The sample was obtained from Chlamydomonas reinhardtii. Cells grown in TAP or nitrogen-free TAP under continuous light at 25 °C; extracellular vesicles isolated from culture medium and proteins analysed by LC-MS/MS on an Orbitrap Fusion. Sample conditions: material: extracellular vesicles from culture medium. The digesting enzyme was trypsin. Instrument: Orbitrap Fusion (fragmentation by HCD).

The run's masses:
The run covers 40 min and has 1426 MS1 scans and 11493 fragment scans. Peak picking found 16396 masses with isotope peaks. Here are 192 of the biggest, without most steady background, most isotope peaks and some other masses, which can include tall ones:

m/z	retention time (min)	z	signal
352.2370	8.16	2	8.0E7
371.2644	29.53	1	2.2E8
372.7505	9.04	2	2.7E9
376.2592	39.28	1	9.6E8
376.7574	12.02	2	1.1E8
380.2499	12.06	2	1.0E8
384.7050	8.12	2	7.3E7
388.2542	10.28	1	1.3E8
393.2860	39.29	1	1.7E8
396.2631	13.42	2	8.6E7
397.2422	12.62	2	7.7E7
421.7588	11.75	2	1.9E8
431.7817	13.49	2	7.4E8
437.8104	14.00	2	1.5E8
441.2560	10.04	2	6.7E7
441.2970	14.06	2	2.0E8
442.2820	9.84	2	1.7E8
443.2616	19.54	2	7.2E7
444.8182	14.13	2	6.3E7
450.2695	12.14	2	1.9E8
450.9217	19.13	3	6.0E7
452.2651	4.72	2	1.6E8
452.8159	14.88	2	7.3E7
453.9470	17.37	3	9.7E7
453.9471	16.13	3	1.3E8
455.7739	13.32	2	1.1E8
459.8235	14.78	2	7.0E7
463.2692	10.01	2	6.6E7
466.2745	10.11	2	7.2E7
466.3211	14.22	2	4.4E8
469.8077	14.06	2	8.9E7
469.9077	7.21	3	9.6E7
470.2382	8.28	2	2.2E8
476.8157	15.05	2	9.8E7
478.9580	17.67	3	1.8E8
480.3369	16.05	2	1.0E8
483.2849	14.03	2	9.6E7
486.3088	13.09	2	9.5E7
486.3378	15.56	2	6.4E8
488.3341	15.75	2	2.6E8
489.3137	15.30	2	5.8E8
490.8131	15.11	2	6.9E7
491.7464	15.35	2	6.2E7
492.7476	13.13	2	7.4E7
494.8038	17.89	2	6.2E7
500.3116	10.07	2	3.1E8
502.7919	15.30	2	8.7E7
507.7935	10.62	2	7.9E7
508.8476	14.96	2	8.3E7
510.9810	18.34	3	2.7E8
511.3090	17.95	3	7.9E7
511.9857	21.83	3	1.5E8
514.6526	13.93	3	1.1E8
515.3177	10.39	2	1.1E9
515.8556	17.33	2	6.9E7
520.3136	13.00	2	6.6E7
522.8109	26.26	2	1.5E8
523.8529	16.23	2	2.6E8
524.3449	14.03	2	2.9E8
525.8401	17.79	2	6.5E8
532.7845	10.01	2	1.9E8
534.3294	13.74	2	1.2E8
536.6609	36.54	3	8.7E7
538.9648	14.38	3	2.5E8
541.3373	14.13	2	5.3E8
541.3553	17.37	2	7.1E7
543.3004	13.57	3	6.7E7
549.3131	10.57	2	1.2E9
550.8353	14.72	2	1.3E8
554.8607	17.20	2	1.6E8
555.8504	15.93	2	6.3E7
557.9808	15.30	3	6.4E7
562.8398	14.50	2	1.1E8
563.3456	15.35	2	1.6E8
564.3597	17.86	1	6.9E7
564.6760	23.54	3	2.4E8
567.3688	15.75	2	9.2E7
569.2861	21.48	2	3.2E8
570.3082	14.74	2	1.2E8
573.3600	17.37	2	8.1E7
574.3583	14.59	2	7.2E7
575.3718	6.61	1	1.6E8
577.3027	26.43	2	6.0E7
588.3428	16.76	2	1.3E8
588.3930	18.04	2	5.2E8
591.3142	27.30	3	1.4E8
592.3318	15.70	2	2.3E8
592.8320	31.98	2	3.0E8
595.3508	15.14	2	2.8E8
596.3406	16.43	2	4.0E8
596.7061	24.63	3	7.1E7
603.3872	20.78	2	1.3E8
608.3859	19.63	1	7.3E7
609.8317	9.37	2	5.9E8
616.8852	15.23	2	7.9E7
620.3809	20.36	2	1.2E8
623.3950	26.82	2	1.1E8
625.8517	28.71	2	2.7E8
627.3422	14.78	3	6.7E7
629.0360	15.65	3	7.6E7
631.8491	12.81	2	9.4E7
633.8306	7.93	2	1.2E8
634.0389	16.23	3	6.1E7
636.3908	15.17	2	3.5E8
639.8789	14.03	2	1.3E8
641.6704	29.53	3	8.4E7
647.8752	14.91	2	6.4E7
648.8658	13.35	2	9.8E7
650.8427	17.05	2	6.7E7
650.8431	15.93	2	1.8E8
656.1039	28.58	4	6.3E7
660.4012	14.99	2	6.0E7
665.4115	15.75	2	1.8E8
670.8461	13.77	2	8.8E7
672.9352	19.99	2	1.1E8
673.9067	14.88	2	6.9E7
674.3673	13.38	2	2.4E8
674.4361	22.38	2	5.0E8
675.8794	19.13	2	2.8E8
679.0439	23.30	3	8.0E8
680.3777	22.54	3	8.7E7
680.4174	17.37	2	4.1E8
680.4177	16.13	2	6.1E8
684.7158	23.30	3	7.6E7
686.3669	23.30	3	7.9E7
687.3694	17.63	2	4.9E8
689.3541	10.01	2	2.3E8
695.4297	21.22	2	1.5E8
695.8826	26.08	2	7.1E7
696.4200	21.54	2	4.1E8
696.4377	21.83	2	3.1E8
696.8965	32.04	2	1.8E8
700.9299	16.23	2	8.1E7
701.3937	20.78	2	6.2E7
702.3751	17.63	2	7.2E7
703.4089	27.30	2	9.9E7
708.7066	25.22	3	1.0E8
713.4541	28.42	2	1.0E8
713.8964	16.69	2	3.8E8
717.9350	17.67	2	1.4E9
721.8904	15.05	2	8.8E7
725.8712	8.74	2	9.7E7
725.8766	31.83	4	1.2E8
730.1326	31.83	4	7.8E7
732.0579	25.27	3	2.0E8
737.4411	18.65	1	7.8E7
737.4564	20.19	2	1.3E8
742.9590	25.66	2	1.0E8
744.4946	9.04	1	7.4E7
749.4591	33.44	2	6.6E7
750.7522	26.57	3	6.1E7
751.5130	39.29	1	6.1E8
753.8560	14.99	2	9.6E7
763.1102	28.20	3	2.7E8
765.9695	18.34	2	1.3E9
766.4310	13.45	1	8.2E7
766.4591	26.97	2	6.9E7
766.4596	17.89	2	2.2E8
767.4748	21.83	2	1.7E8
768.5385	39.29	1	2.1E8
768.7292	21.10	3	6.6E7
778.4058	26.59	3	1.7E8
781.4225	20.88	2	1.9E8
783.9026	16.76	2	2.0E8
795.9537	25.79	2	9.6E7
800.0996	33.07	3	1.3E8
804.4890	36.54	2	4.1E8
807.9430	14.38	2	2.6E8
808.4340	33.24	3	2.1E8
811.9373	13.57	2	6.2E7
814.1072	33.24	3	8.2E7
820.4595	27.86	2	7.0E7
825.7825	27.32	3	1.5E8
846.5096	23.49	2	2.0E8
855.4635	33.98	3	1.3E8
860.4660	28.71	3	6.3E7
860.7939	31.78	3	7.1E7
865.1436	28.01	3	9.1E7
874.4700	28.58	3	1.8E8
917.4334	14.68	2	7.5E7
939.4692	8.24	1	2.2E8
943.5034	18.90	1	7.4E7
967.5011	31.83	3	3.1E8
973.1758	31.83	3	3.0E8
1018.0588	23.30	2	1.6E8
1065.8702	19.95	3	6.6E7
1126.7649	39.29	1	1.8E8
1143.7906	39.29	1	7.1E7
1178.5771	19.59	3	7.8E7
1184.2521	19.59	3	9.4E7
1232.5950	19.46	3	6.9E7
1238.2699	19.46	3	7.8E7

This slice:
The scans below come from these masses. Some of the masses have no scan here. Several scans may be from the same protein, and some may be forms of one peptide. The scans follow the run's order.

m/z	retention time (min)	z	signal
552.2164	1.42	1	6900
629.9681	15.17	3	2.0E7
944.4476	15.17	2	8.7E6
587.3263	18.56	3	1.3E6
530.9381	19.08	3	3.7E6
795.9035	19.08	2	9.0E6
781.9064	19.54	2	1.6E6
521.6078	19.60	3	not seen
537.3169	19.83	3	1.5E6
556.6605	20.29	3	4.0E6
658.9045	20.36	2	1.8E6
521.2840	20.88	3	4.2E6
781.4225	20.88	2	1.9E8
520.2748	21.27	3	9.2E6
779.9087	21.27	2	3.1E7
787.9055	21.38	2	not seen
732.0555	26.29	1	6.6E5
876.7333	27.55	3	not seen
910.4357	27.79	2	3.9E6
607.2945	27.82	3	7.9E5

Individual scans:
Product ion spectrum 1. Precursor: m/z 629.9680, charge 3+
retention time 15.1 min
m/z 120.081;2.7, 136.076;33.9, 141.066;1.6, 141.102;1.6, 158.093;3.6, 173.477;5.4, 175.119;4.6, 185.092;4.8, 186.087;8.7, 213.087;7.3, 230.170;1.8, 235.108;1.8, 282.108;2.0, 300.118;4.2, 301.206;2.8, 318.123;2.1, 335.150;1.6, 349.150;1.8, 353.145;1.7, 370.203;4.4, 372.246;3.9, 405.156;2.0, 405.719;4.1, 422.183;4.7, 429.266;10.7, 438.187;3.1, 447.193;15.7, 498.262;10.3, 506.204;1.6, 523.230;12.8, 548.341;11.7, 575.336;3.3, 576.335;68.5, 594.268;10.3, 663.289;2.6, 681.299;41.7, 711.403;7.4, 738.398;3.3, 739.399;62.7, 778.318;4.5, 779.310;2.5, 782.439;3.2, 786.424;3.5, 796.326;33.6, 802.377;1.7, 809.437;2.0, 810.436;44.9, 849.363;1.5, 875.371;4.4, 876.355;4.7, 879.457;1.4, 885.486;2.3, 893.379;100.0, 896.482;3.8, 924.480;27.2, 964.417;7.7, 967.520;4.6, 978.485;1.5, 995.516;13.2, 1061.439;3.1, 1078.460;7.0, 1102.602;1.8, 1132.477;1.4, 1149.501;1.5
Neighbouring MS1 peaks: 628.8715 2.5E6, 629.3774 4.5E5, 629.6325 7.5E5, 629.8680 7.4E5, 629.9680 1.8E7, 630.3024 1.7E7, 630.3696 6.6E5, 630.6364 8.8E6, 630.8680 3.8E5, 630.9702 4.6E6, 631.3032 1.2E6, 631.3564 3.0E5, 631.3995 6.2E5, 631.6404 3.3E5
Match: [+229.1629]-AAGFYANAPDSATSC[+57.0215]R
Confidence in the match: 99%
Source protein: Tyrosine-protein kinase ephrin type A/B receptor-like domain-containing protein (CHLRE_16g650600v5, A8J9H7)
Assignments: [(120.08, "Imm-F"), (136.08, "Imm-Y"), (158.09, "y1-NH3"), (175.12, "y1"), (185.09, "int. PD-CO"), (186.09, "int. AN"), (213.09, "int. PD"), (230.17, "whole tag"), (235.11, "int. YA"), (282.11, "int. PDS-H2O"), (300.12, "int. PDS"), (301.21, "b1"), (318.12, "y2-NH3"), (335.15, "y2"), (349.15, "int. YAN"), (372.25, "b2"), (405.16, "y3-NH3"), (422.18, "y3"), (429.27, "b3"), (438.19, "y8-H2O++"), (447.19, "y8++"), (506.20, "y4-NH3"), (523.23, "y4"), (548.34, "a4"), (576.34, "b4"), (594.27, "y5"), (663.29, "y6-H2O"), (681.30, "y6"), (711.40, "a5"), (739.40, "b5"), (778.32, "y7-H2O"), (782.44, "a6"), (796.33, "y7"), (810.44, "b6"), (875.37, "y8-H2O"), (876.36, "y8-NH3"), (893.38, "y8"), (896.48, "a7"), (924.48, "b7"), (964.42, "y9"), (967.52, "a8"), (978.49, "b8-NH3"), (995.52, "b8"), (1061.44, "y10-NH3"), (1078.46, "y10"), (1132.48, "y11-NH3"), (1149.50, "y11")]

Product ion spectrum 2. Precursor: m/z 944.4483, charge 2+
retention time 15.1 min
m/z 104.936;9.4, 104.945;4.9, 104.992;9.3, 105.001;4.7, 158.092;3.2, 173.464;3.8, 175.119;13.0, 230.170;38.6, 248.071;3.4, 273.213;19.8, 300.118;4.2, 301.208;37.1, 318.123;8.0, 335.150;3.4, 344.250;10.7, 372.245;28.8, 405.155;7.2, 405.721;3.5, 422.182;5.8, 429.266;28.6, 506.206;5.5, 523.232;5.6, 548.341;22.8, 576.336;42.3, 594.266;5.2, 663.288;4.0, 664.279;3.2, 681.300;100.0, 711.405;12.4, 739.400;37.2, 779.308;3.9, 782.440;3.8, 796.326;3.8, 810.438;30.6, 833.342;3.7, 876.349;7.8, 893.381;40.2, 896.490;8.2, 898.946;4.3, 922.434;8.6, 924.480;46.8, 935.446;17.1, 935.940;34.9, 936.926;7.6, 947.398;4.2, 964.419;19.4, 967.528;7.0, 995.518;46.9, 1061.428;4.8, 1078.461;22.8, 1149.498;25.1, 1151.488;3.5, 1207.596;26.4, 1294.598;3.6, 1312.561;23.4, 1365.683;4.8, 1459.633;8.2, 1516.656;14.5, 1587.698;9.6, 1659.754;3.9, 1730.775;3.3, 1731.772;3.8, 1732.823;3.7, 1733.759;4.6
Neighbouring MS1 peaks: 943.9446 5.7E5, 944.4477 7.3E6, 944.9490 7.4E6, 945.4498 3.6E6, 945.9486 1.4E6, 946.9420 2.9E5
Same neutral mass as scan 1, in a different charge state and at about the same time. Recurring here: scan 1's y4, y5, y6, y7, y8, y9, y10 and y11.
Match: [+229.1629]-AAGFYANAPDSATSC[+57.0215]R
Confidence in the match: 99%
Source protein: Tyrosine-protein kinase ephrin type A/B receptor-like domain-containing protein (CHLRE_16g650600v5, A8J9H7)
Assignments: [(158.09, "y1-NH3"), (175.12, "y1"), (230.17, "whole tag"), (248.07, "int. SC[+57.0215]"), (273.21, "a1"), (300.12, "int. PDS"), (301.21, "b1"), (318.12, "y2-NH3"), (335.15, "y2"), (344.25, "a2"), (372.25, "b2"), (405.16, "y3-NH3"), (422.18, "y3"), (429.27, "b3"), (506.21, "y4-NH3"), (523.23, "y4"), (548.34, "a4"), (576.34, "b4"), (594.27, "y5"), (663.29, "y6-H2O"), (664.28, "y6-NH3"), (681.30, "y6"), (711.41, "a5"), (739.40, "b5"), (782.44, "a6"), (796.33, "y7"), (810.44, "b6"), (876.35, "y8-NH3"), (893.38, "y8"), (896.49, "a7"), (924.48, "b7"), (935.45, "parent-H2O++"), (935.94, "parent-NH3++"), (947.40, "y9-NH3"), (964.42, "y9"), (967.53, "a8"), (995.52, "b8"), (1061.43, "y10-NH3"), (1078.46, "y10"), (1149.50, "y11"), (1207.60, "b10"), (1312.56, "y12"), (1459.63, "y13"), (1516.66, "y14"), (1587.70, "y15")]

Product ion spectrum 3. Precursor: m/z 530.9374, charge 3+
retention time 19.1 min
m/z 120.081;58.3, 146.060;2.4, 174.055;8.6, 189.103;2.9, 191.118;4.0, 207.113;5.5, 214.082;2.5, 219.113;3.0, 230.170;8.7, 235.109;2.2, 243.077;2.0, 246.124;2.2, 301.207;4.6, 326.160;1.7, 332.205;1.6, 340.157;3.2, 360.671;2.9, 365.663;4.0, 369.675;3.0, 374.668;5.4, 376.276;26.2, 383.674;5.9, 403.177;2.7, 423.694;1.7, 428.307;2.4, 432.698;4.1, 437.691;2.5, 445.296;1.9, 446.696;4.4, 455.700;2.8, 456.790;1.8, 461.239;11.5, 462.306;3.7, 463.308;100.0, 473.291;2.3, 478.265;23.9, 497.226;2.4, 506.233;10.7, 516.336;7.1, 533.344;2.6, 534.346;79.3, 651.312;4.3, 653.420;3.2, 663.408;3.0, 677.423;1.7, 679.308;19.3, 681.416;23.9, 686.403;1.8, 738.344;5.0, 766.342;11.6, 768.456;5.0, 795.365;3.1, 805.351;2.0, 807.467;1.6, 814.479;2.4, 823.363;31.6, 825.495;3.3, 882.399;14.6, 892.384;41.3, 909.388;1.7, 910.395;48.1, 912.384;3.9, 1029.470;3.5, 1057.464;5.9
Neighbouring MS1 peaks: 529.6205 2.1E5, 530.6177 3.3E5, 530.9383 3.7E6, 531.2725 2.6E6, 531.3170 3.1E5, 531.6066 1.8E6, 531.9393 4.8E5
Match: [+229.1629]-AC[+57.0215]W[+31.9898]SGSFASK[+229.1629]
Confidence in the match: 90%
Source protein: Tyrosine-protein kinase ephrin type A/B receptor-like domain-containing protein (CHLRE_16g650600v5, A8J9H7)
Assignments: [(120.08, "Imm-F"), (191.12, "int. FA-CO"), (207.11, "int. SF-CO"), (219.11, "int. FA"), (230.17, "whole tag"), (235.11, "int. SF"), (301.21, "b1"), (332.21, "y4-H2O++"), (376.28, "y1"), (445.30, "y2-H2O"), (461.24, "b2"), (463.31, "y2"), (516.34, "y3-H2O"), (534.35, "y3"), (651.31, "a3"), (663.41, "y4-H2O"), (679.31, "b3"), (681.42, "y4"), (738.34, "a4"), (766.34, "b4"), (795.37, "a5"), (805.35, "b5-H2O"), (823.36, "b5"), (882.40, "a6"), (892.38, "b6-H2O"), (910.40, "b6"), (1029.47, "a7"), (1057.46, "b7")]

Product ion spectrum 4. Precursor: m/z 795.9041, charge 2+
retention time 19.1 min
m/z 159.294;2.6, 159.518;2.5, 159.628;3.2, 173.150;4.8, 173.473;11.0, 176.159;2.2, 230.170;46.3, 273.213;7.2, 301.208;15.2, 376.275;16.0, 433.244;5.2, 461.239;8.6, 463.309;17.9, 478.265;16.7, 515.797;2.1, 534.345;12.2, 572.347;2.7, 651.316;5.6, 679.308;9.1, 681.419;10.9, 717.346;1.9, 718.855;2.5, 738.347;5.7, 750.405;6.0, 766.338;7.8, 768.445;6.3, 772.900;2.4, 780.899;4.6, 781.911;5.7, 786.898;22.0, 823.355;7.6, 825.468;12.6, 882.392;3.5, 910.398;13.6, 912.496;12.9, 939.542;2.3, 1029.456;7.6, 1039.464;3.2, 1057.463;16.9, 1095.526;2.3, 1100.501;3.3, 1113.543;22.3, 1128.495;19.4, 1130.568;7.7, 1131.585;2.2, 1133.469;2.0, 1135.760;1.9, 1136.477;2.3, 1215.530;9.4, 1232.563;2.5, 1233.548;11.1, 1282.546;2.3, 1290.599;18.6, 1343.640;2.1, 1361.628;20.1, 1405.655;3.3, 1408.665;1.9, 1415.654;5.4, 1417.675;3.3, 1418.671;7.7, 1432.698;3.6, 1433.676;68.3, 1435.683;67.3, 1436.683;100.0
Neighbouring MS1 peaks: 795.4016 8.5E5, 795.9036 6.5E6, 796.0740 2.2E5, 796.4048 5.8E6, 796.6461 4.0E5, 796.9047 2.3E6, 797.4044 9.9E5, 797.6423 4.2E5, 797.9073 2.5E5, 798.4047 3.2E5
Same neutral mass as scan 3, in a different charge state and at about the same time. The peaks in common include scan 3's b4, b5, b6, b7, y1, y2, y3 and y4.
Match: [+229.1629]-AC[+57.0215]W[+31.9898]SGSFASK[+229.1629]
Confidence in the match: 90%
Source protein: Tyrosine-protein kinase ephrin type A/B receptor-like domain-containing protein (CHLRE_16g650600v5, A8J9H7)
Assignments: [(230.17, "whole tag"), (273.21, "a1"), (301.21, "b1"), (376.28, "y1"), (433.24, "a2"), (461.24, "b2"), (463.31, "y2"), (534.35, "y3"), (651.32, "a3"), (679.31, "b3"), (681.42, "y4"), (738.35, "a4"), (766.34, "b4"), (768.45, "y5"), (786.90, "parent-H2O++"), (823.36, "b5"), (825.47, "y6"), (882.39, "a6"), (910.40, "b6"), (912.50, "y7"), (1057.46, "b7"), (1100.50, "a8"), (1113.54, "y8-NH3"), (1128.50, "b8"), (1130.57, "y8"), (1215.53, "b9"), (1290.60, "y9")]

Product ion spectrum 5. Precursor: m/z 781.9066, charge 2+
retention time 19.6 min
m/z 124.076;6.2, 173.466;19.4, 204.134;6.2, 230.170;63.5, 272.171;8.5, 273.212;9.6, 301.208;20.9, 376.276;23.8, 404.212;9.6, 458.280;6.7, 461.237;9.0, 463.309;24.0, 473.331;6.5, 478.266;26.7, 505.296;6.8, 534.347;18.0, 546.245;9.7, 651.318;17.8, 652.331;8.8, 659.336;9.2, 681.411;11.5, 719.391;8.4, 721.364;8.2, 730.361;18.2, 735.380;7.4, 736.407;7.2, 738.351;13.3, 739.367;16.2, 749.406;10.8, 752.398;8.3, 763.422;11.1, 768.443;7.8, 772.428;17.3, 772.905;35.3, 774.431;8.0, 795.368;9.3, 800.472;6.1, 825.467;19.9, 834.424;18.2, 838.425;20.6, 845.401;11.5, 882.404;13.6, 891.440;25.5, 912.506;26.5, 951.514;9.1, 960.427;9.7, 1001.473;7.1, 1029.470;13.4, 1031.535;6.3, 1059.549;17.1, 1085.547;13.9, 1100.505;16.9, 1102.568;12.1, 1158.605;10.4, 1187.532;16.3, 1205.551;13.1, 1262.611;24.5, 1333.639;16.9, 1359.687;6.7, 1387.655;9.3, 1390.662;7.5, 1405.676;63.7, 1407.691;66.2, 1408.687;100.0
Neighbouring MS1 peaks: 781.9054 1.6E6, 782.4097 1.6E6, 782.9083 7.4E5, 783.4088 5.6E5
Relative to scan 3, this peptide measures about 27.99 Da lighter. The peaks in common include scan 3's b1, b2, y1, y2, y3 and y4. Shifted by that mass: scan 3's b3 to 651.32, b4 to 738.35, b5 to 795.37, b6 to 882.40, b7 to 1029.47.
Match: [+229.1629]-AC[+57.0215]W[+3.9949]SGSFASK[+229.1629]
Confidence in the match: 90%
Source protein: Tyrosine-protein kinase ephrin type A/B receptor-like domain-containing protein (CHLRE_16g650600v5, A8J9H7)
Assignments: [(230.17, "whole tag"), (273.21, "a1"), (301.21, "b1"), (376.28, "y1"), (461.24, "b2"), (463.31, "y2"), (534.35, "y3"), (651.32, "b3"), (681.41, "y4"), (738.35, "b4"), (768.44, "y5"), (772.91, "parent-H2O++"), (795.37, "b5"), (825.47, "y6"), (882.40, "b6"), (912.51, "y7"), (1001.47, "a7"), (1029.47, "b7"), (1085.55, "y8-NH3"), (1100.51, "b8"), (1102.57, "y8"), (1187.53, "b9"), (1262.61, "y9")]

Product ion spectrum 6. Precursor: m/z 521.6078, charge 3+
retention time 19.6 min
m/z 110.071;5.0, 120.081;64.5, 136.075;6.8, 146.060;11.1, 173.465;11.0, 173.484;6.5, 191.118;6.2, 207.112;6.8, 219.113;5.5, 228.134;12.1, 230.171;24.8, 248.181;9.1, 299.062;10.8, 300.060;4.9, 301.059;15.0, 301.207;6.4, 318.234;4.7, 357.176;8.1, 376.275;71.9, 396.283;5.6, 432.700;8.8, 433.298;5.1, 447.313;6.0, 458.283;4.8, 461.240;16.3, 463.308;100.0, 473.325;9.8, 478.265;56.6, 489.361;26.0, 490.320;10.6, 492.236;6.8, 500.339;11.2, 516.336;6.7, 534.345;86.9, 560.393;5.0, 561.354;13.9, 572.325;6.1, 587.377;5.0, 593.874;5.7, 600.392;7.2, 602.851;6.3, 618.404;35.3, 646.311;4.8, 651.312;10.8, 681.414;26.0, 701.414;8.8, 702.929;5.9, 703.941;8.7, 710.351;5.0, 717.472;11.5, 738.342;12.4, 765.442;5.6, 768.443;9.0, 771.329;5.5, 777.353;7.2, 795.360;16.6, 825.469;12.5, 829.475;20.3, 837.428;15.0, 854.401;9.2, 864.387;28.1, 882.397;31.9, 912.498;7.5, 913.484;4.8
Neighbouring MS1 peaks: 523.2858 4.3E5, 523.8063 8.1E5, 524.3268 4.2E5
Same neutral mass as scan 5, in a different charge state and at about the same time. Recurring here: scan 5's b6, y1, y2, y3, y4, y5, y6 and y7.
Match: [+229.1629]-AC[+57.0215]W[+3.9949]SGSFASK[+229.1629]
Confidence in the match: 90%
Source protein: Tyrosine-protein kinase ephrin type A/B receptor-like domain-containing protein (CHLRE_16g650600v5, A8J9H7)
Assignments: [(120.08, "Imm-F"), (191.12, "int. FA-CO"), (219.11, "int. FA"), (230.17, "whole tag"), (301.21, "b1"), (376.28, "y1"), (461.24, "b2"), (463.31, "y2"), (516.34, "y3-H2O"), (534.35, "y3"), (651.31, "b3"), (681.41, "y4"), (710.35, "a4"), (738.34, "b4"), (768.44, "y5"), (777.35, "b5-H2O"), (795.36, "b5"), (825.47, "y6"), (854.40, "a6"), (864.39, "b6-H2O"), (882.40, "b6"), (912.50, "y7")]

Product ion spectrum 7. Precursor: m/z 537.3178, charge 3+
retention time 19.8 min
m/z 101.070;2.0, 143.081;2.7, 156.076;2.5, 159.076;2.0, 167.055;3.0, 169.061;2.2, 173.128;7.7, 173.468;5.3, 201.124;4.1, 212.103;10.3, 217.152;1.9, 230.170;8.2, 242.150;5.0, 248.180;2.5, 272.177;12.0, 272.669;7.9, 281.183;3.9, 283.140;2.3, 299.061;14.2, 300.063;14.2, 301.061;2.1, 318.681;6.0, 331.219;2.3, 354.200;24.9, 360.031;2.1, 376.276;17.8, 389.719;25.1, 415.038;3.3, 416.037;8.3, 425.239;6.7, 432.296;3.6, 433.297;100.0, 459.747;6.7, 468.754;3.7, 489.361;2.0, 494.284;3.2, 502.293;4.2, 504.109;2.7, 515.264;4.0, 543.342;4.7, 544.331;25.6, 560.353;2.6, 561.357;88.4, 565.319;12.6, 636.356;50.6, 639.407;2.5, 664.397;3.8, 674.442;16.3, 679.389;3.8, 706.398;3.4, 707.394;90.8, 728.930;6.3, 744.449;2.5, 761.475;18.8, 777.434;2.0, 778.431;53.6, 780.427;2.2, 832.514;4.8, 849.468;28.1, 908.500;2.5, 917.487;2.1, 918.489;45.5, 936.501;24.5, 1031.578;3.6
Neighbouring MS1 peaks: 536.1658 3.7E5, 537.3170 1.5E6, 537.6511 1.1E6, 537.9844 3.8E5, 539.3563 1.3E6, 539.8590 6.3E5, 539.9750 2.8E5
Match: [+229.1629]-TYAAAAASLQGK[+229.1629]
Confidence in the match: 99%
Source protein: Tyrosine-protein kinase ephrin type A/B receptor-like domain-containing protein (CHLRE_16g650600v5, A8J9H7)
Assignments: [(101.07, "Imm-Q"), (143.08, "int. AA"), (159.08, "int. AS"), (173.13, "int. SL-CO"), (201.12, "int. SL"), (217.15, "y2++"), (230.17, "whole tag"), (242.15, "int. LQ"), (272.67, "y3-NH3++"), (281.18, "y3++"), (331.22, "b1"), (376.28, "y1"), (433.30, "y2"), (494.28, "b2"), (543.34, "y3-H2O"), (544.33, "y3-NH3"), (561.36, "y3"), (565.32, "b3"), (636.36, "b4"), (674.44, "y4"), (707.39, "b5"), (744.45, "y5-NH3"), (761.48, "y5"), (778.43, "b6"), (832.51, "y6"), (849.47, "b7"), (908.50, "a8"), (918.49, "b8-H2O"), (936.50, "b8"), (1031.58, "b9-H2O")]

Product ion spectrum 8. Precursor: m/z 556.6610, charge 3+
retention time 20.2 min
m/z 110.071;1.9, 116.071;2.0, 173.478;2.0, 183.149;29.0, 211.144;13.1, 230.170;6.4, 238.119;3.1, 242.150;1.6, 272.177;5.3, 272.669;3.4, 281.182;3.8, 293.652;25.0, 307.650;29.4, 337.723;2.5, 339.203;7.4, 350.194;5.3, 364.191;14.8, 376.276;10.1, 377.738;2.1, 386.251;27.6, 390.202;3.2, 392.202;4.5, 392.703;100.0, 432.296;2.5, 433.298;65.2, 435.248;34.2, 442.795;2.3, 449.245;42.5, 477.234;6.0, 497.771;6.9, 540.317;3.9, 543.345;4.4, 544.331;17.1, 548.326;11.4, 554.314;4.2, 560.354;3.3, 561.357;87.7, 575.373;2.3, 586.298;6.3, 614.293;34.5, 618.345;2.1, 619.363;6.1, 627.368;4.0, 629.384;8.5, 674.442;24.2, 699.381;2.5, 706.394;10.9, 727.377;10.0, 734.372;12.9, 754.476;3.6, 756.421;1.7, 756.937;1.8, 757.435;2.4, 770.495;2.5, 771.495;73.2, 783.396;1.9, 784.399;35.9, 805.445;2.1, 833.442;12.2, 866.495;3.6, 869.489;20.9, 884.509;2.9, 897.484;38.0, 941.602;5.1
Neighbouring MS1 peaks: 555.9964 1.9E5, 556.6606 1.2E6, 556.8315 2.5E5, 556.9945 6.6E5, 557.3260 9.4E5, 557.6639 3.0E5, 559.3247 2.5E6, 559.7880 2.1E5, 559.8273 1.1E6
Match: [+229.1629]-C[+57.0215]SHLGLPIQGK[+229.1629]
Confidence in the match: 99%
Source protein: Uncharacterized protein (CHLRE_02g093650v5, A8I9I9)
Assignments: [(110.07, "Imm-H"), (183.15, "int. LP-CO"), (211.14, "int. LP"), (230.17, "whole tag"), (242.15, "int. IQ"), (272.67, "y3-NH3++"), (281.18, "y3++"), (307.65, "b3++"), (337.72, "y4++"), (339.20, "int. PIQ"), (364.19, "b4++"), (376.28, "y1"), (377.74, "y5-NH3++"), (386.25, "y5++"), (390.20, "b1"), (392.70, "b5++"), (433.30, "y2"), (442.80, "y6++"), (449.25, "b6++"), (477.23, "b2"), (497.77, "b7++"), (543.35, "y3-H2O"), (544.33, "y3-NH3"), (554.31, "b8++"), (561.36, "y3"), (586.30, "a3"), (614.29, "b3"), (618.35, "b9++"), (674.44, "y4"), (699.38, "a4"), (727.38, "b4"), (771.50, "y5"), (784.40, "b5"), (869.49, "a6"), (897.48, "b6"), (941.60, "y7")]

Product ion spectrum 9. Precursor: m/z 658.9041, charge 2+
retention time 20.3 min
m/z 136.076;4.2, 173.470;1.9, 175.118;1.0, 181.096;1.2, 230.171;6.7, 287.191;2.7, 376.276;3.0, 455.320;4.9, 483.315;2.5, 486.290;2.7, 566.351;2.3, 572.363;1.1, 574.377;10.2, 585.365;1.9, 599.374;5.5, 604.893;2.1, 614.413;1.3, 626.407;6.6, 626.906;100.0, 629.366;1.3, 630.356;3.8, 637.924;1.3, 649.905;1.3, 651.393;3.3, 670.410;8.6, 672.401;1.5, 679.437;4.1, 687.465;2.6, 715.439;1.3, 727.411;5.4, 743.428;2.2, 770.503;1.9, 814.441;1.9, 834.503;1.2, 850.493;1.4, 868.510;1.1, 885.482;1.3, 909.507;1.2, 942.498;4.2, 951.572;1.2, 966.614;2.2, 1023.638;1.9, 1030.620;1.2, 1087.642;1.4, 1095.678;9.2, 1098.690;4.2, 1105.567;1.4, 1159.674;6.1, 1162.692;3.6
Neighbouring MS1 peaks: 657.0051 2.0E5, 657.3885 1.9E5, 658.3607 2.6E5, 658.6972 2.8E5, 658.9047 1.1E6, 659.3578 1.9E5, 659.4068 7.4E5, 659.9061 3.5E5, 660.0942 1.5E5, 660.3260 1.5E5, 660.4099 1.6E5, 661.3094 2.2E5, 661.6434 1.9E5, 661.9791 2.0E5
Match: [+229.1629]-GPVM[+15.9949]LPTK[+229.1629]
Confidence in the match: 90%
Source protein: Small ribosomal subunit protein uS10 domain-containing protein (CHLRE_03g195650v5, A8IWQ1)
Assignments: [(230.17, "whole tag"), (287.19, "b1"), (376.28, "y1"), (455.32, "a3"), (483.32, "b3"), (566.35, "b4-CH4SO"), (574.38, "y3"), (626.91, "parent-CH4SO++"), (630.36, "b4"), (649.91, "parent-H2O++"), (679.44, "b5-CH4SO"), (687.47, "y4"), (715.44, "a5"), (743.43, "b5"), (770.50, "y5-CH4SO"), (834.50, "y5"), (1030.62, "y7")]

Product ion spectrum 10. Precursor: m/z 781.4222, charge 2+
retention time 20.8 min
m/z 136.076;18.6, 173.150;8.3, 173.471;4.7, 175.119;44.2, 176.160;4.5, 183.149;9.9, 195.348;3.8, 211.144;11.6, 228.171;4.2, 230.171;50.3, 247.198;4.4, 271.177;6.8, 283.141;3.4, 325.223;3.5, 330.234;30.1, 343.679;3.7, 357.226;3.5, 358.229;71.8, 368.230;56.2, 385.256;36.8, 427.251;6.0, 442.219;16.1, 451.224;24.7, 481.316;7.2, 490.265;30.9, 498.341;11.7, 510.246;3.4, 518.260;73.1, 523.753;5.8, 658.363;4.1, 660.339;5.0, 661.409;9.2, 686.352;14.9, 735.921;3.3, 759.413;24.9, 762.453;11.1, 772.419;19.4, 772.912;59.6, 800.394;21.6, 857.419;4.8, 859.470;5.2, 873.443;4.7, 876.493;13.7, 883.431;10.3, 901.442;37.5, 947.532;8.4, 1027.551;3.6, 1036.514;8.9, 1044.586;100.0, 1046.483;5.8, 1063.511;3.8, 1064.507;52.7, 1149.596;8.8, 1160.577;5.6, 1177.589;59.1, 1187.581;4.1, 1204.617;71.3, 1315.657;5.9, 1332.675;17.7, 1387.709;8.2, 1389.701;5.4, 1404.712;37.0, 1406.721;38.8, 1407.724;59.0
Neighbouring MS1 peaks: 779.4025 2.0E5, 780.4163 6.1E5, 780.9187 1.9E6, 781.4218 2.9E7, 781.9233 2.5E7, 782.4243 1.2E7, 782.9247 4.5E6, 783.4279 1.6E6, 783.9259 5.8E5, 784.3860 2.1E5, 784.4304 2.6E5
Match: [+229.1629]-QC[+57.0215]PANTYLPLR
Confidence in the match: 99%
Source protein: Tyrosine-protein kinase ephrin type A/B receptor-like domain-containing protein (CHLRE_16g650600v5, A8J9H7)
Assignments: [(136.08, "Imm-Y"), (175.12, "y1"), (183.15, "int. LP-CO"), (211.14, "int. LP"), (230.17, "whole tag"), (271.18, "y2-NH3"), (283.14, "int. PAN"), (330.23, "a1"), (358.23, "b1"), (368.23, "y3-NH3"), (385.26, "y3"), (481.32, "y4-NH3"), (490.27, "a2"), (498.34, "y4"), (518.26, "b2"), (660.34, "int. PANTYL"), (661.41, "y5"), (686.35, "b4"), (762.45, "y6"), (772.42, "parent-H2O++"), (772.91, "parent-NH3++"), (800.39, "b5"), (859.47, "y7-NH3"), (873.44, "a6"), (876.49, "y7"), (883.43, "b6-H2O"), (901.44, "b6"), (947.53, "y8"), (1027.55, "y9-NH3"), (1036.51, "a7"), (1044.59, "y9"), (1064.51, "b7"), (1149.60, "a8"), (1177.59, "b8"), (1187.58, "y10-NH3"), (1204.62, "y10")]

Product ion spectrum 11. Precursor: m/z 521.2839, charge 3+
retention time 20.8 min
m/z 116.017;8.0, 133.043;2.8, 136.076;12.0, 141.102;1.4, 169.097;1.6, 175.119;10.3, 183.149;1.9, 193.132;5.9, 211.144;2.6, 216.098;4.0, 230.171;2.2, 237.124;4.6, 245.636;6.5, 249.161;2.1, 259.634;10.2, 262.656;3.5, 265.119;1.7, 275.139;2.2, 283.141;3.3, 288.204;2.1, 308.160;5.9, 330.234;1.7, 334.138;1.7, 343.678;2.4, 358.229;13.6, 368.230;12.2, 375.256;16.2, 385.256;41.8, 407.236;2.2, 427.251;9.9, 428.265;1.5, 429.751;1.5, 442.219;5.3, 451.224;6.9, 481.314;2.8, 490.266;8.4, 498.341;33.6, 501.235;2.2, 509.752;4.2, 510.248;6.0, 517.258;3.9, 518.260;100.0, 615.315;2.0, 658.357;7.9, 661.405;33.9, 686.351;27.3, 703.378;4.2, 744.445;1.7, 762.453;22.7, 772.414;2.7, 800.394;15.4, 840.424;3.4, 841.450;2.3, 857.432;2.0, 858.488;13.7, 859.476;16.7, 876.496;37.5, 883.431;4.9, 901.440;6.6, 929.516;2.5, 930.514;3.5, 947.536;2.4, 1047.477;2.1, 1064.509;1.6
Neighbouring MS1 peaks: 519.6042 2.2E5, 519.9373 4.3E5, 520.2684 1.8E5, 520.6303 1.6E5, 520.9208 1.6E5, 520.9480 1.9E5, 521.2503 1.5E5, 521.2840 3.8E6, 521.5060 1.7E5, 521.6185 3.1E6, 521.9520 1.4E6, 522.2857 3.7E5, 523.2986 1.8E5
Same neutral mass as scan 10, at another charge and at about the same time. Shared peaks include that scan's b7, y1, y3, y4, y5, y6, y7 and y8.
Match: [+229.1629]-QC[+57.0215]PANTYLPLR
Confidence in the match: 99%
Source protein: Tyrosine-protein kinase ephrin type A/B receptor-like domain-containing protein (CHLRE_16g650600v5, A8J9H7)
Assignments: [(133.04, "Imm-C(cam)"), (136.08, "Imm-Y"), (141.10, "int. PA-CO"), (169.10, "int. PA"), (175.12, "y1"), (183.15, "int. LP-CO"), (193.13, "y3++"), (211.14, "int. LP"), (216.10, "int. NT"), (230.17, "whole tag"), (237.12, "int. TY-CO"), (265.12, "int. TY"), (283.14, "int. PAN"), (288.20, "y2"), (330.23, "a1"), (358.23, "b1"), (368.23, "y3-NH3"), (385.26, "y3"), (429.75, "y7-H2O++"), (481.31, "y4-NH3"), (490.27, "a2"), (498.34, "y4"), (501.24, "b2-NH3"), (518.26, "b2"), (615.32, "b3"), (658.36, "a4"), (661.41, "y5"), (686.35, "b4"), (744.45, "y6-H2O"), (762.45, "y6"), (800.39, "b5"), (858.49, "y7-H2O"), (859.48, "y7-NH3"), (876.50, "y7"), (883.43, "b6-H2O"), (901.44, "b6"), (929.52, "y8-H2O"), (930.51, "y8-NH3"), (947.54, "y8"), (1047.48, "b7-NH3"), (1064.51, "b7")]

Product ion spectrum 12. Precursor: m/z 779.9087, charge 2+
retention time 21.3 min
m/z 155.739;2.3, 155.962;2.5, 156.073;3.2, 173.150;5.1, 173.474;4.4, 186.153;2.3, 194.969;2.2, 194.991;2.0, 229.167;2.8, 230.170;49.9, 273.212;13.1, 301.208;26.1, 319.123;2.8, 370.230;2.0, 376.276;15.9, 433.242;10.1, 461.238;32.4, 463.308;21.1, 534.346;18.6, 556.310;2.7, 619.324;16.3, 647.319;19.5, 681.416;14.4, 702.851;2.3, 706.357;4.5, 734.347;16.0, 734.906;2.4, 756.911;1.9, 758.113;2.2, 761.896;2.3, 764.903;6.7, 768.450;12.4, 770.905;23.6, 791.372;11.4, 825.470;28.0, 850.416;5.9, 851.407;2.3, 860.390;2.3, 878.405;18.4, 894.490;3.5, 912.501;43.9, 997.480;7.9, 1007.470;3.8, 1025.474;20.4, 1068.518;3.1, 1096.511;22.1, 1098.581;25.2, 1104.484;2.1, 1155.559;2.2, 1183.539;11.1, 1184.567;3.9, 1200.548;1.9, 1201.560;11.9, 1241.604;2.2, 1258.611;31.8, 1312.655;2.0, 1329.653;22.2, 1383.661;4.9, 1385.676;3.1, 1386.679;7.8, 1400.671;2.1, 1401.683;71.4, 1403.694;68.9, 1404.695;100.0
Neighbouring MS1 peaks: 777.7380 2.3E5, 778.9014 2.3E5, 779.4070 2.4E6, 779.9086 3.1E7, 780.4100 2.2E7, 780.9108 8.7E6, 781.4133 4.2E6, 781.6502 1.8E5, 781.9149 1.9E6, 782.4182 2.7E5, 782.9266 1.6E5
Against scan 5, this peptide measures about 4.00 Da lighter. Recurring here: scan 5's b2, y1, y2, y3, y4, y5, y6 and y7. Moved by the same mass: scan 5's b3 to 647.32, b4 to 734.35, b5 to 791.37, b6 to 878.41, b7 to 1025.47.
Match: [+229.1629]-AC[+57.0215]WSGSFASK[+229.1629]
Confidence in the match: 99%
Source protein: Tyrosine-protein kinase ephrin type A/B receptor-like domain-containing protein (CHLRE_16g650600v5, A8J9H7)
Assignments: [(230.17, "whole tag"), (273.21, "a1"), (301.21, "b1"), (376.28, "y1"), (433.24, "a2"), (461.24, "b2"), (463.31, "y2"), (534.35, "y3"), (619.32, "a3"), (647.32, "b3"), (681.42, "y4"), (706.36, "a4"), (734.35, "b4"), (768.45, "y5"), (770.91, "parent-H2O++"), (791.37, "b5"), (825.47, "y6"), (850.42, "a6"), (860.39, "b6-H2O"), (878.41, "b6"), (894.49, "y7-H2O"), (912.50, "y7"), (997.48, "a7"), (1007.47, "b7-H2O"), (1025.47, "b7"), (1068.52, "a8"), (1096.51, "b8"), (1098.58, "y8"), (1183.54, "b9"), (1258.61, "y9")]

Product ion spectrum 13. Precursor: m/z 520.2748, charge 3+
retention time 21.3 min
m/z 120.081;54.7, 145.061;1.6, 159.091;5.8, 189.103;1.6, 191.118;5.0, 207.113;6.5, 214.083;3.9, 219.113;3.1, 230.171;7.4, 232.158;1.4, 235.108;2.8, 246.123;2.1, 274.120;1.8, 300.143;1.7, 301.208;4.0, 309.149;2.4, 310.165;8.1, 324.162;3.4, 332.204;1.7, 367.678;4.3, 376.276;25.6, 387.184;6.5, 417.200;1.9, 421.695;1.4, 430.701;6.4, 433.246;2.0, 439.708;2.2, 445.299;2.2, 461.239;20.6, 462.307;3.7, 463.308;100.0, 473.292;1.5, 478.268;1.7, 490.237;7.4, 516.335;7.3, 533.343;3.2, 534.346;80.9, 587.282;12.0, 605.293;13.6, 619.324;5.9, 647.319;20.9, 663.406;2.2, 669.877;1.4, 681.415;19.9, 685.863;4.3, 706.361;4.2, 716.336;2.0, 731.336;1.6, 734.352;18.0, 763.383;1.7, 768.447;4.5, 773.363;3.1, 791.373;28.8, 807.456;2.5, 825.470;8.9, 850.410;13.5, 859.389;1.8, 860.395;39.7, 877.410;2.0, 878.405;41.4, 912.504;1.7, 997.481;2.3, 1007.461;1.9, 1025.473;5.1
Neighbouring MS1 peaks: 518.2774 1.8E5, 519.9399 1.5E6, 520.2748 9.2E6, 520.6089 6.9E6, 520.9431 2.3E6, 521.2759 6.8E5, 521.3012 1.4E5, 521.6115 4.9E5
The same neutral mass as scan 12, in a different charge state and at about the same time. Shared peaks include that scan's b7, y1, y2, y3, y4, y5, y6 and y7.
Match: [+229.1629]-AC[+57.0215]WSGSFASK[+229.1629]
Confidence in the match: 99%
Source protein: Tyrosine-protein kinase ephrin type A/B receptor-like domain-containing protein (CHLRE_16g650600v5, A8J9H7)
Assignments: [(120.08, "Imm-F"), (145.06, "int. SG"), (159.09, "Imm-W"), (191.12, "int. FA-CO"), (207.11, "int. SF-CO"), (219.11, "int. FA"), (230.17, "whole tag"), (232.16, "y2++"), (235.11, "int. SF"), (246.12, "int. WS-CO"), (274.12, "int. WS"), (301.21, "b1"), (332.20, "y4-H2O++"), (376.28, "y1"), (433.25, "a2"), (445.30, "y2-H2O"), (461.24, "b2"), (463.31, "y2"), (516.34, "y3-H2O"), (534.35, "y3"), (619.32, "a3"), (647.32, "b3"), (663.41, "y4-H2O"), (681.42, "y4"), (706.36, "a4"), (716.34, "b4-H2O"), (734.35, "b4"), (768.45, "y5"), (773.36, "b5-H2O"), (791.37, "b5"), (807.46, "y6-H2O"), (825.47, "y6"), (850.41, "a6"), (860.40, "b6-H2O"), (878.41, "b6"), (912.50, "y7"), (997.48, "a7"), (1007.46, "b7-H2O"), (1025.47, "b7")]

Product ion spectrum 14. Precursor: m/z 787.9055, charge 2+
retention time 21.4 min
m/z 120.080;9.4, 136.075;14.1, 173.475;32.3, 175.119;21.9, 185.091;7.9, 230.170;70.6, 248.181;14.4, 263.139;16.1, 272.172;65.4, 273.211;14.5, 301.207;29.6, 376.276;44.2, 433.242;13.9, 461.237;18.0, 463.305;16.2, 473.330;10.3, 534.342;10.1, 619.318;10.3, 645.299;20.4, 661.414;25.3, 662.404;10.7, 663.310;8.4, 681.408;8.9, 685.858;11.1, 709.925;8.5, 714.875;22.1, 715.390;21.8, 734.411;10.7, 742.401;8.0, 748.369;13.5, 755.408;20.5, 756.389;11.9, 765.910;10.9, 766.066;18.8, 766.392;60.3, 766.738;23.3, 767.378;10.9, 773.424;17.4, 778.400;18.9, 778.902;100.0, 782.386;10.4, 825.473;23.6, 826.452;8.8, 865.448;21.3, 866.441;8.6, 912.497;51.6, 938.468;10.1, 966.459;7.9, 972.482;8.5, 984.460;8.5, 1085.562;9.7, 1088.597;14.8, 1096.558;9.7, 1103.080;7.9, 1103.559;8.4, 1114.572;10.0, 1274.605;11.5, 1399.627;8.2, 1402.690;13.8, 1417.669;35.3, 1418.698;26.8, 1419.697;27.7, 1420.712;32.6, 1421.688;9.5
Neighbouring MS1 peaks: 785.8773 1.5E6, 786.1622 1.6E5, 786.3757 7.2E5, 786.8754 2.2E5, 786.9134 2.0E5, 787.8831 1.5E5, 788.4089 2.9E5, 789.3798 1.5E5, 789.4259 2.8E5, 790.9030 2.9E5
Against scan 12, this peptide measures about 15.99 Da heavier. Recurring here: scan 12's b1, b2, y1, y2, y3, y4, y6 and y7. Moved by the same mass: scan 12's b3 to 663.31, y8 to 1114.57, y9 to 1274.61.
Match: [+229.1629]-AC[+57.0215]W[+15.9949]SGSFASK[+229.1629]
Confidence in the match: 90%
Source protein: Tyrosine-protein kinase ephrin type A/B receptor-like domain-containing protein (CHLRE_16g650600v5, A8J9H7)
Assignments: [(120.08, "Imm-F"), (230.17, "whole tag"), (273.21, "a1"), (301.21, "b1"), (376.28, "y1"), (433.24, "a2"), (461.24, "b2"), (463.31, "y2"), (534.34, "y3"), (645.30, "b3-H2O"), (663.31, "b3"), (681.41, "y4"), (778.90, "parent-H2O++"), (825.47, "y6"), (912.50, "y7"), (1096.56, "y8-H2O"), (1114.57, "y8"), (1274.61, "y9")]

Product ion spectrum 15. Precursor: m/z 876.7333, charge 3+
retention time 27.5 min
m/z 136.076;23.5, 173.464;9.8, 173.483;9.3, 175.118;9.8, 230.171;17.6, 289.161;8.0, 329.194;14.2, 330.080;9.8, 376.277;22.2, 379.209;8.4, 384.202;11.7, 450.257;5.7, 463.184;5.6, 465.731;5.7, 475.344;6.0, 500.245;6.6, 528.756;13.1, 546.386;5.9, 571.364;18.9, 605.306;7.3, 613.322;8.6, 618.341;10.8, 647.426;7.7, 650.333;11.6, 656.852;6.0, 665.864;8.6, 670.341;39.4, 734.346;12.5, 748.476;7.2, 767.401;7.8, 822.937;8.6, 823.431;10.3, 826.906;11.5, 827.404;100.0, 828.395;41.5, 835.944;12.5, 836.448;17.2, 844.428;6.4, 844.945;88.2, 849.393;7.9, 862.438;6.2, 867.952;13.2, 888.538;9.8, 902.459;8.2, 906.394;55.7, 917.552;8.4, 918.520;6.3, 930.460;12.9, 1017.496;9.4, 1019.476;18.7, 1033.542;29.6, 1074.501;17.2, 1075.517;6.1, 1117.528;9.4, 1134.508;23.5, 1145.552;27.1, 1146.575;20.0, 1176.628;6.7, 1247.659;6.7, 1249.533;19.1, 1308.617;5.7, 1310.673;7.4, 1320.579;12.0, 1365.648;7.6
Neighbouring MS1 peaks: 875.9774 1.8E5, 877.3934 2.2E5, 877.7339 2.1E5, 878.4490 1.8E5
Match: [+229.1629]-GYYGPYSGAYADN[+0.9840]LGDEFEGPR
Confidence in the match: 99%
Source protein: Tyrosine-protein kinase ephrin type A/B receptor-like domain-containing protein (CHLRE_16g650600v5, A8J9H7)
Assignments: [(136.08, "Imm-Y"), (175.12, "y1"), (230.17, "whole tag"), (329.19, "y3"), (450.26, "b2"), (463.18, "int. EFEG"), (605.31, "y5"), (613.32, "b3"), (670.34, "b4"), (734.35, "y6"), (767.40, "b5"), (902.46, "a6"), (906.39, "y8"), (930.46, "b6"), (1017.50, "b7"), (1019.48, "y9"), (1074.50, "b8"), (1134.51, "y10"), (1145.55, "b9"), (1249.53, "y11"), (1308.62, "b10"), (1320.58, "y12")]

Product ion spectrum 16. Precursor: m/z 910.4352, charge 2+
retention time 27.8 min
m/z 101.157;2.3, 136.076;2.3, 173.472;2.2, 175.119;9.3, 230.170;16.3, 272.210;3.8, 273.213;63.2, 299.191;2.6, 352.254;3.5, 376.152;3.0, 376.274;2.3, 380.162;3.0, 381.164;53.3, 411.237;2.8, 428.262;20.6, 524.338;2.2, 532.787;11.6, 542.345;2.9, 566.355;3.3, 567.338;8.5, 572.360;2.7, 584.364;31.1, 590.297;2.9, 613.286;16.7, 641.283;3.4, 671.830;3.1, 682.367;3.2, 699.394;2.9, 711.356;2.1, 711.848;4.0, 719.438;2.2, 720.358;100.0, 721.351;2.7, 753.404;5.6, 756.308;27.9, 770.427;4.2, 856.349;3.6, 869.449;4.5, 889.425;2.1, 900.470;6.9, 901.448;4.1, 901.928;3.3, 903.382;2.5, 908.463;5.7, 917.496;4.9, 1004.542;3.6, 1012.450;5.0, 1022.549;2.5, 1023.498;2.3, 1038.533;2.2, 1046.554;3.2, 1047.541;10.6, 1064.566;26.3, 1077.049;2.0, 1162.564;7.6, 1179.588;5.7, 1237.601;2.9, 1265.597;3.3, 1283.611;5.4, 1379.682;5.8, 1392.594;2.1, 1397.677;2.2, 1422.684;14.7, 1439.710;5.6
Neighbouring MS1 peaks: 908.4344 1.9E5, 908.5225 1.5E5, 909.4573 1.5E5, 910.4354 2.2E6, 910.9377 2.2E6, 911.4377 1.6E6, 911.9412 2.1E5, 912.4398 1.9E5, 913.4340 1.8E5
Match: [+229.1629]-C[+47.9847]PYDFFADRPGVR
Confidence in the match: 90%
Source protein: Tyrosine-protein kinase ephrin type A/B receptor-like domain-containing protein (CHLRE_16g650600v5, A8J9H7)
Assignments: [(136.08, "Imm-Y"), (175.12, "y1"), (230.17, "whole tag"), (376.15, "int. PYD"), (381.16, "b1"), (411.24, "y4-NH3"), (428.26, "y4"), (532.79, "y9++"), (567.34, "y5-NH3"), (584.36, "y5"), (590.30, "y10++"), (613.29, "a3"), (641.28, "b3"), (671.83, "y11++"), (682.37, "y6-NH3"), (699.39, "y6"), (711.36, "y12-H2O++"), (711.85, "y12-NH3++"), (720.36, "y12++"), (753.40, "y7-NH3"), (756.31, "b4"), (770.43, "y7"), (900.47, "y8-NH3"), (901.93, "parent-NH3++"), (903.38, "b5"), (917.50, "y8"), (1046.55, "y9-H2O"), (1047.54, "y9-NH3"), (1064.57, "y9"), (1162.56, "y10-NH3"), (1179.59, "y10"), (1422.68, "y12-NH3"), (1439.71, "y12")]

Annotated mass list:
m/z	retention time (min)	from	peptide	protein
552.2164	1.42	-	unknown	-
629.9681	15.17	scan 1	[+229.1629]-AAGFYANAPDSATSC[+57.0215]R	Tyrosine-protein kinase ephrin type A/B receptor-like domain-containing protein (A8J9H7)
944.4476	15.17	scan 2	[+229.1629]-AAGFYANAPDSATSC[+57.0215]R	Tyrosine-protein kinase ephrin type A/B receptor-like domain-containing protein (A8J9H7)
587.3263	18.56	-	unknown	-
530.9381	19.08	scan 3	[+229.1629]-AC[+57.0215]W[+31.9898]SGSFASK[+229.1629]	Tyrosine-protein kinase ephrin type A/B receptor-like domain-containing protein (A8J9H7)
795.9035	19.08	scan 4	[+229.1629]-AC[+57.0215]W[+31.9898]SGSFASK[+229.1629]	Tyrosine-protein kinase ephrin type A/B receptor-like domain-containing protein (A8J9H7)
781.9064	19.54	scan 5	[+229.1629]-AC[+57.0215]W[+3.9949]SGSFASK[+229.1629]	Tyrosine-protein kinase ephrin type A/B receptor-like domain-containing protein (A8J9H7)
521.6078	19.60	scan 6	[+229.1629]-AC[+57.0215]W[+3.9949]SGSFASK[+229.1629]	Tyrosine-protein kinase ephrin type A/B receptor-like domain-containing protein (A8J9H7)
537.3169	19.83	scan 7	[+229.1629]-TYAAAAASLQGK[+229.1629]	Tyrosine-protein kinase ephrin type A/B receptor-like domain-containing protein (A8J9H7)
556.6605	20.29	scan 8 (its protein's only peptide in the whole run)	[+229.1629]-C[+57.0215]SHLGLPIQGK[+229.1629]	Uncharacterized protein (A8I9I9) (rests on one peptide)
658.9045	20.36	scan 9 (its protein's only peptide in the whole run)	[+229.1629]-GPVM[+15.9949]LPTK[+229.1629]	Small ribosomal subunit protein uS10 domain-containing protein (A8IWQ1) (rests on one peptide)
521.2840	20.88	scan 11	[+229.1629]-QC[+57.0215]PANTYLPLR	Tyrosine-protein kinase ephrin type A/B receptor-like domain-containing protein (A8J9H7)
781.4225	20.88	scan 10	[+229.1629]-QC[+57.0215]PANTYLPLR	Tyrosine-protein kinase ephrin type A/B receptor-like domain-containing protein (A8J9H7)
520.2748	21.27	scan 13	[+229.1629]-AC[+57.0215]WSGSFASK[+229.1629]	Tyrosine-protein kinase ephrin type A/B receptor-like domain-containing protein (A8J9H7)
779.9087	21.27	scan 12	[+229.1629]-AC[+57.0215]WSGSFASK[+229.1629]	Tyrosine-protein kinase ephrin type A/B receptor-like domain-containing protein (A8J9H7)
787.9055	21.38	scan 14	[+229.1629]-AC[+57.0215]W[+15.9949]SGSFASK[+229.1629]	Tyrosine-protein kinase ephrin type A/B receptor-like domain-containing protein (A8J9H7)
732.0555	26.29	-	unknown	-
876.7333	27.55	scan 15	[+229.1629]-GYYGPYSGAYADN[+0.9840]LGDEFEGPR	Tyrosine-protein kinase ephrin type A/B receptor-like domain-containing protein (A8J9H7)
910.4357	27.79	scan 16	[+229.1629]-C[+47.9847]PYDFFADRPGVR	Tyrosine-protein kinase ephrin type A/B receptor-like domain-containing protein (A8J9H7)
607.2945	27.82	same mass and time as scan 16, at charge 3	[+229.1629]-C[+47.9847]PYDFFADRPGVR	Tyrosine-protein kinase ephrin type A/B receptor-like domain-containing protein (A8J9H7)

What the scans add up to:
- Scans 1, 2, 3, 4, 5, 6, 7, 10, 11, 12, 13, 14, 15 and 16: 6 peptides of Tyrosine-protein kinase ephrin type A/B receptor-like domain-containing protein (CHLRE_16g650600v5, A8J9H7). These scans cover residues 580-591, 1360-1370, 1612-1621, 1751-1766, 1771-1792 and 1797-1809 of its 1987 residues.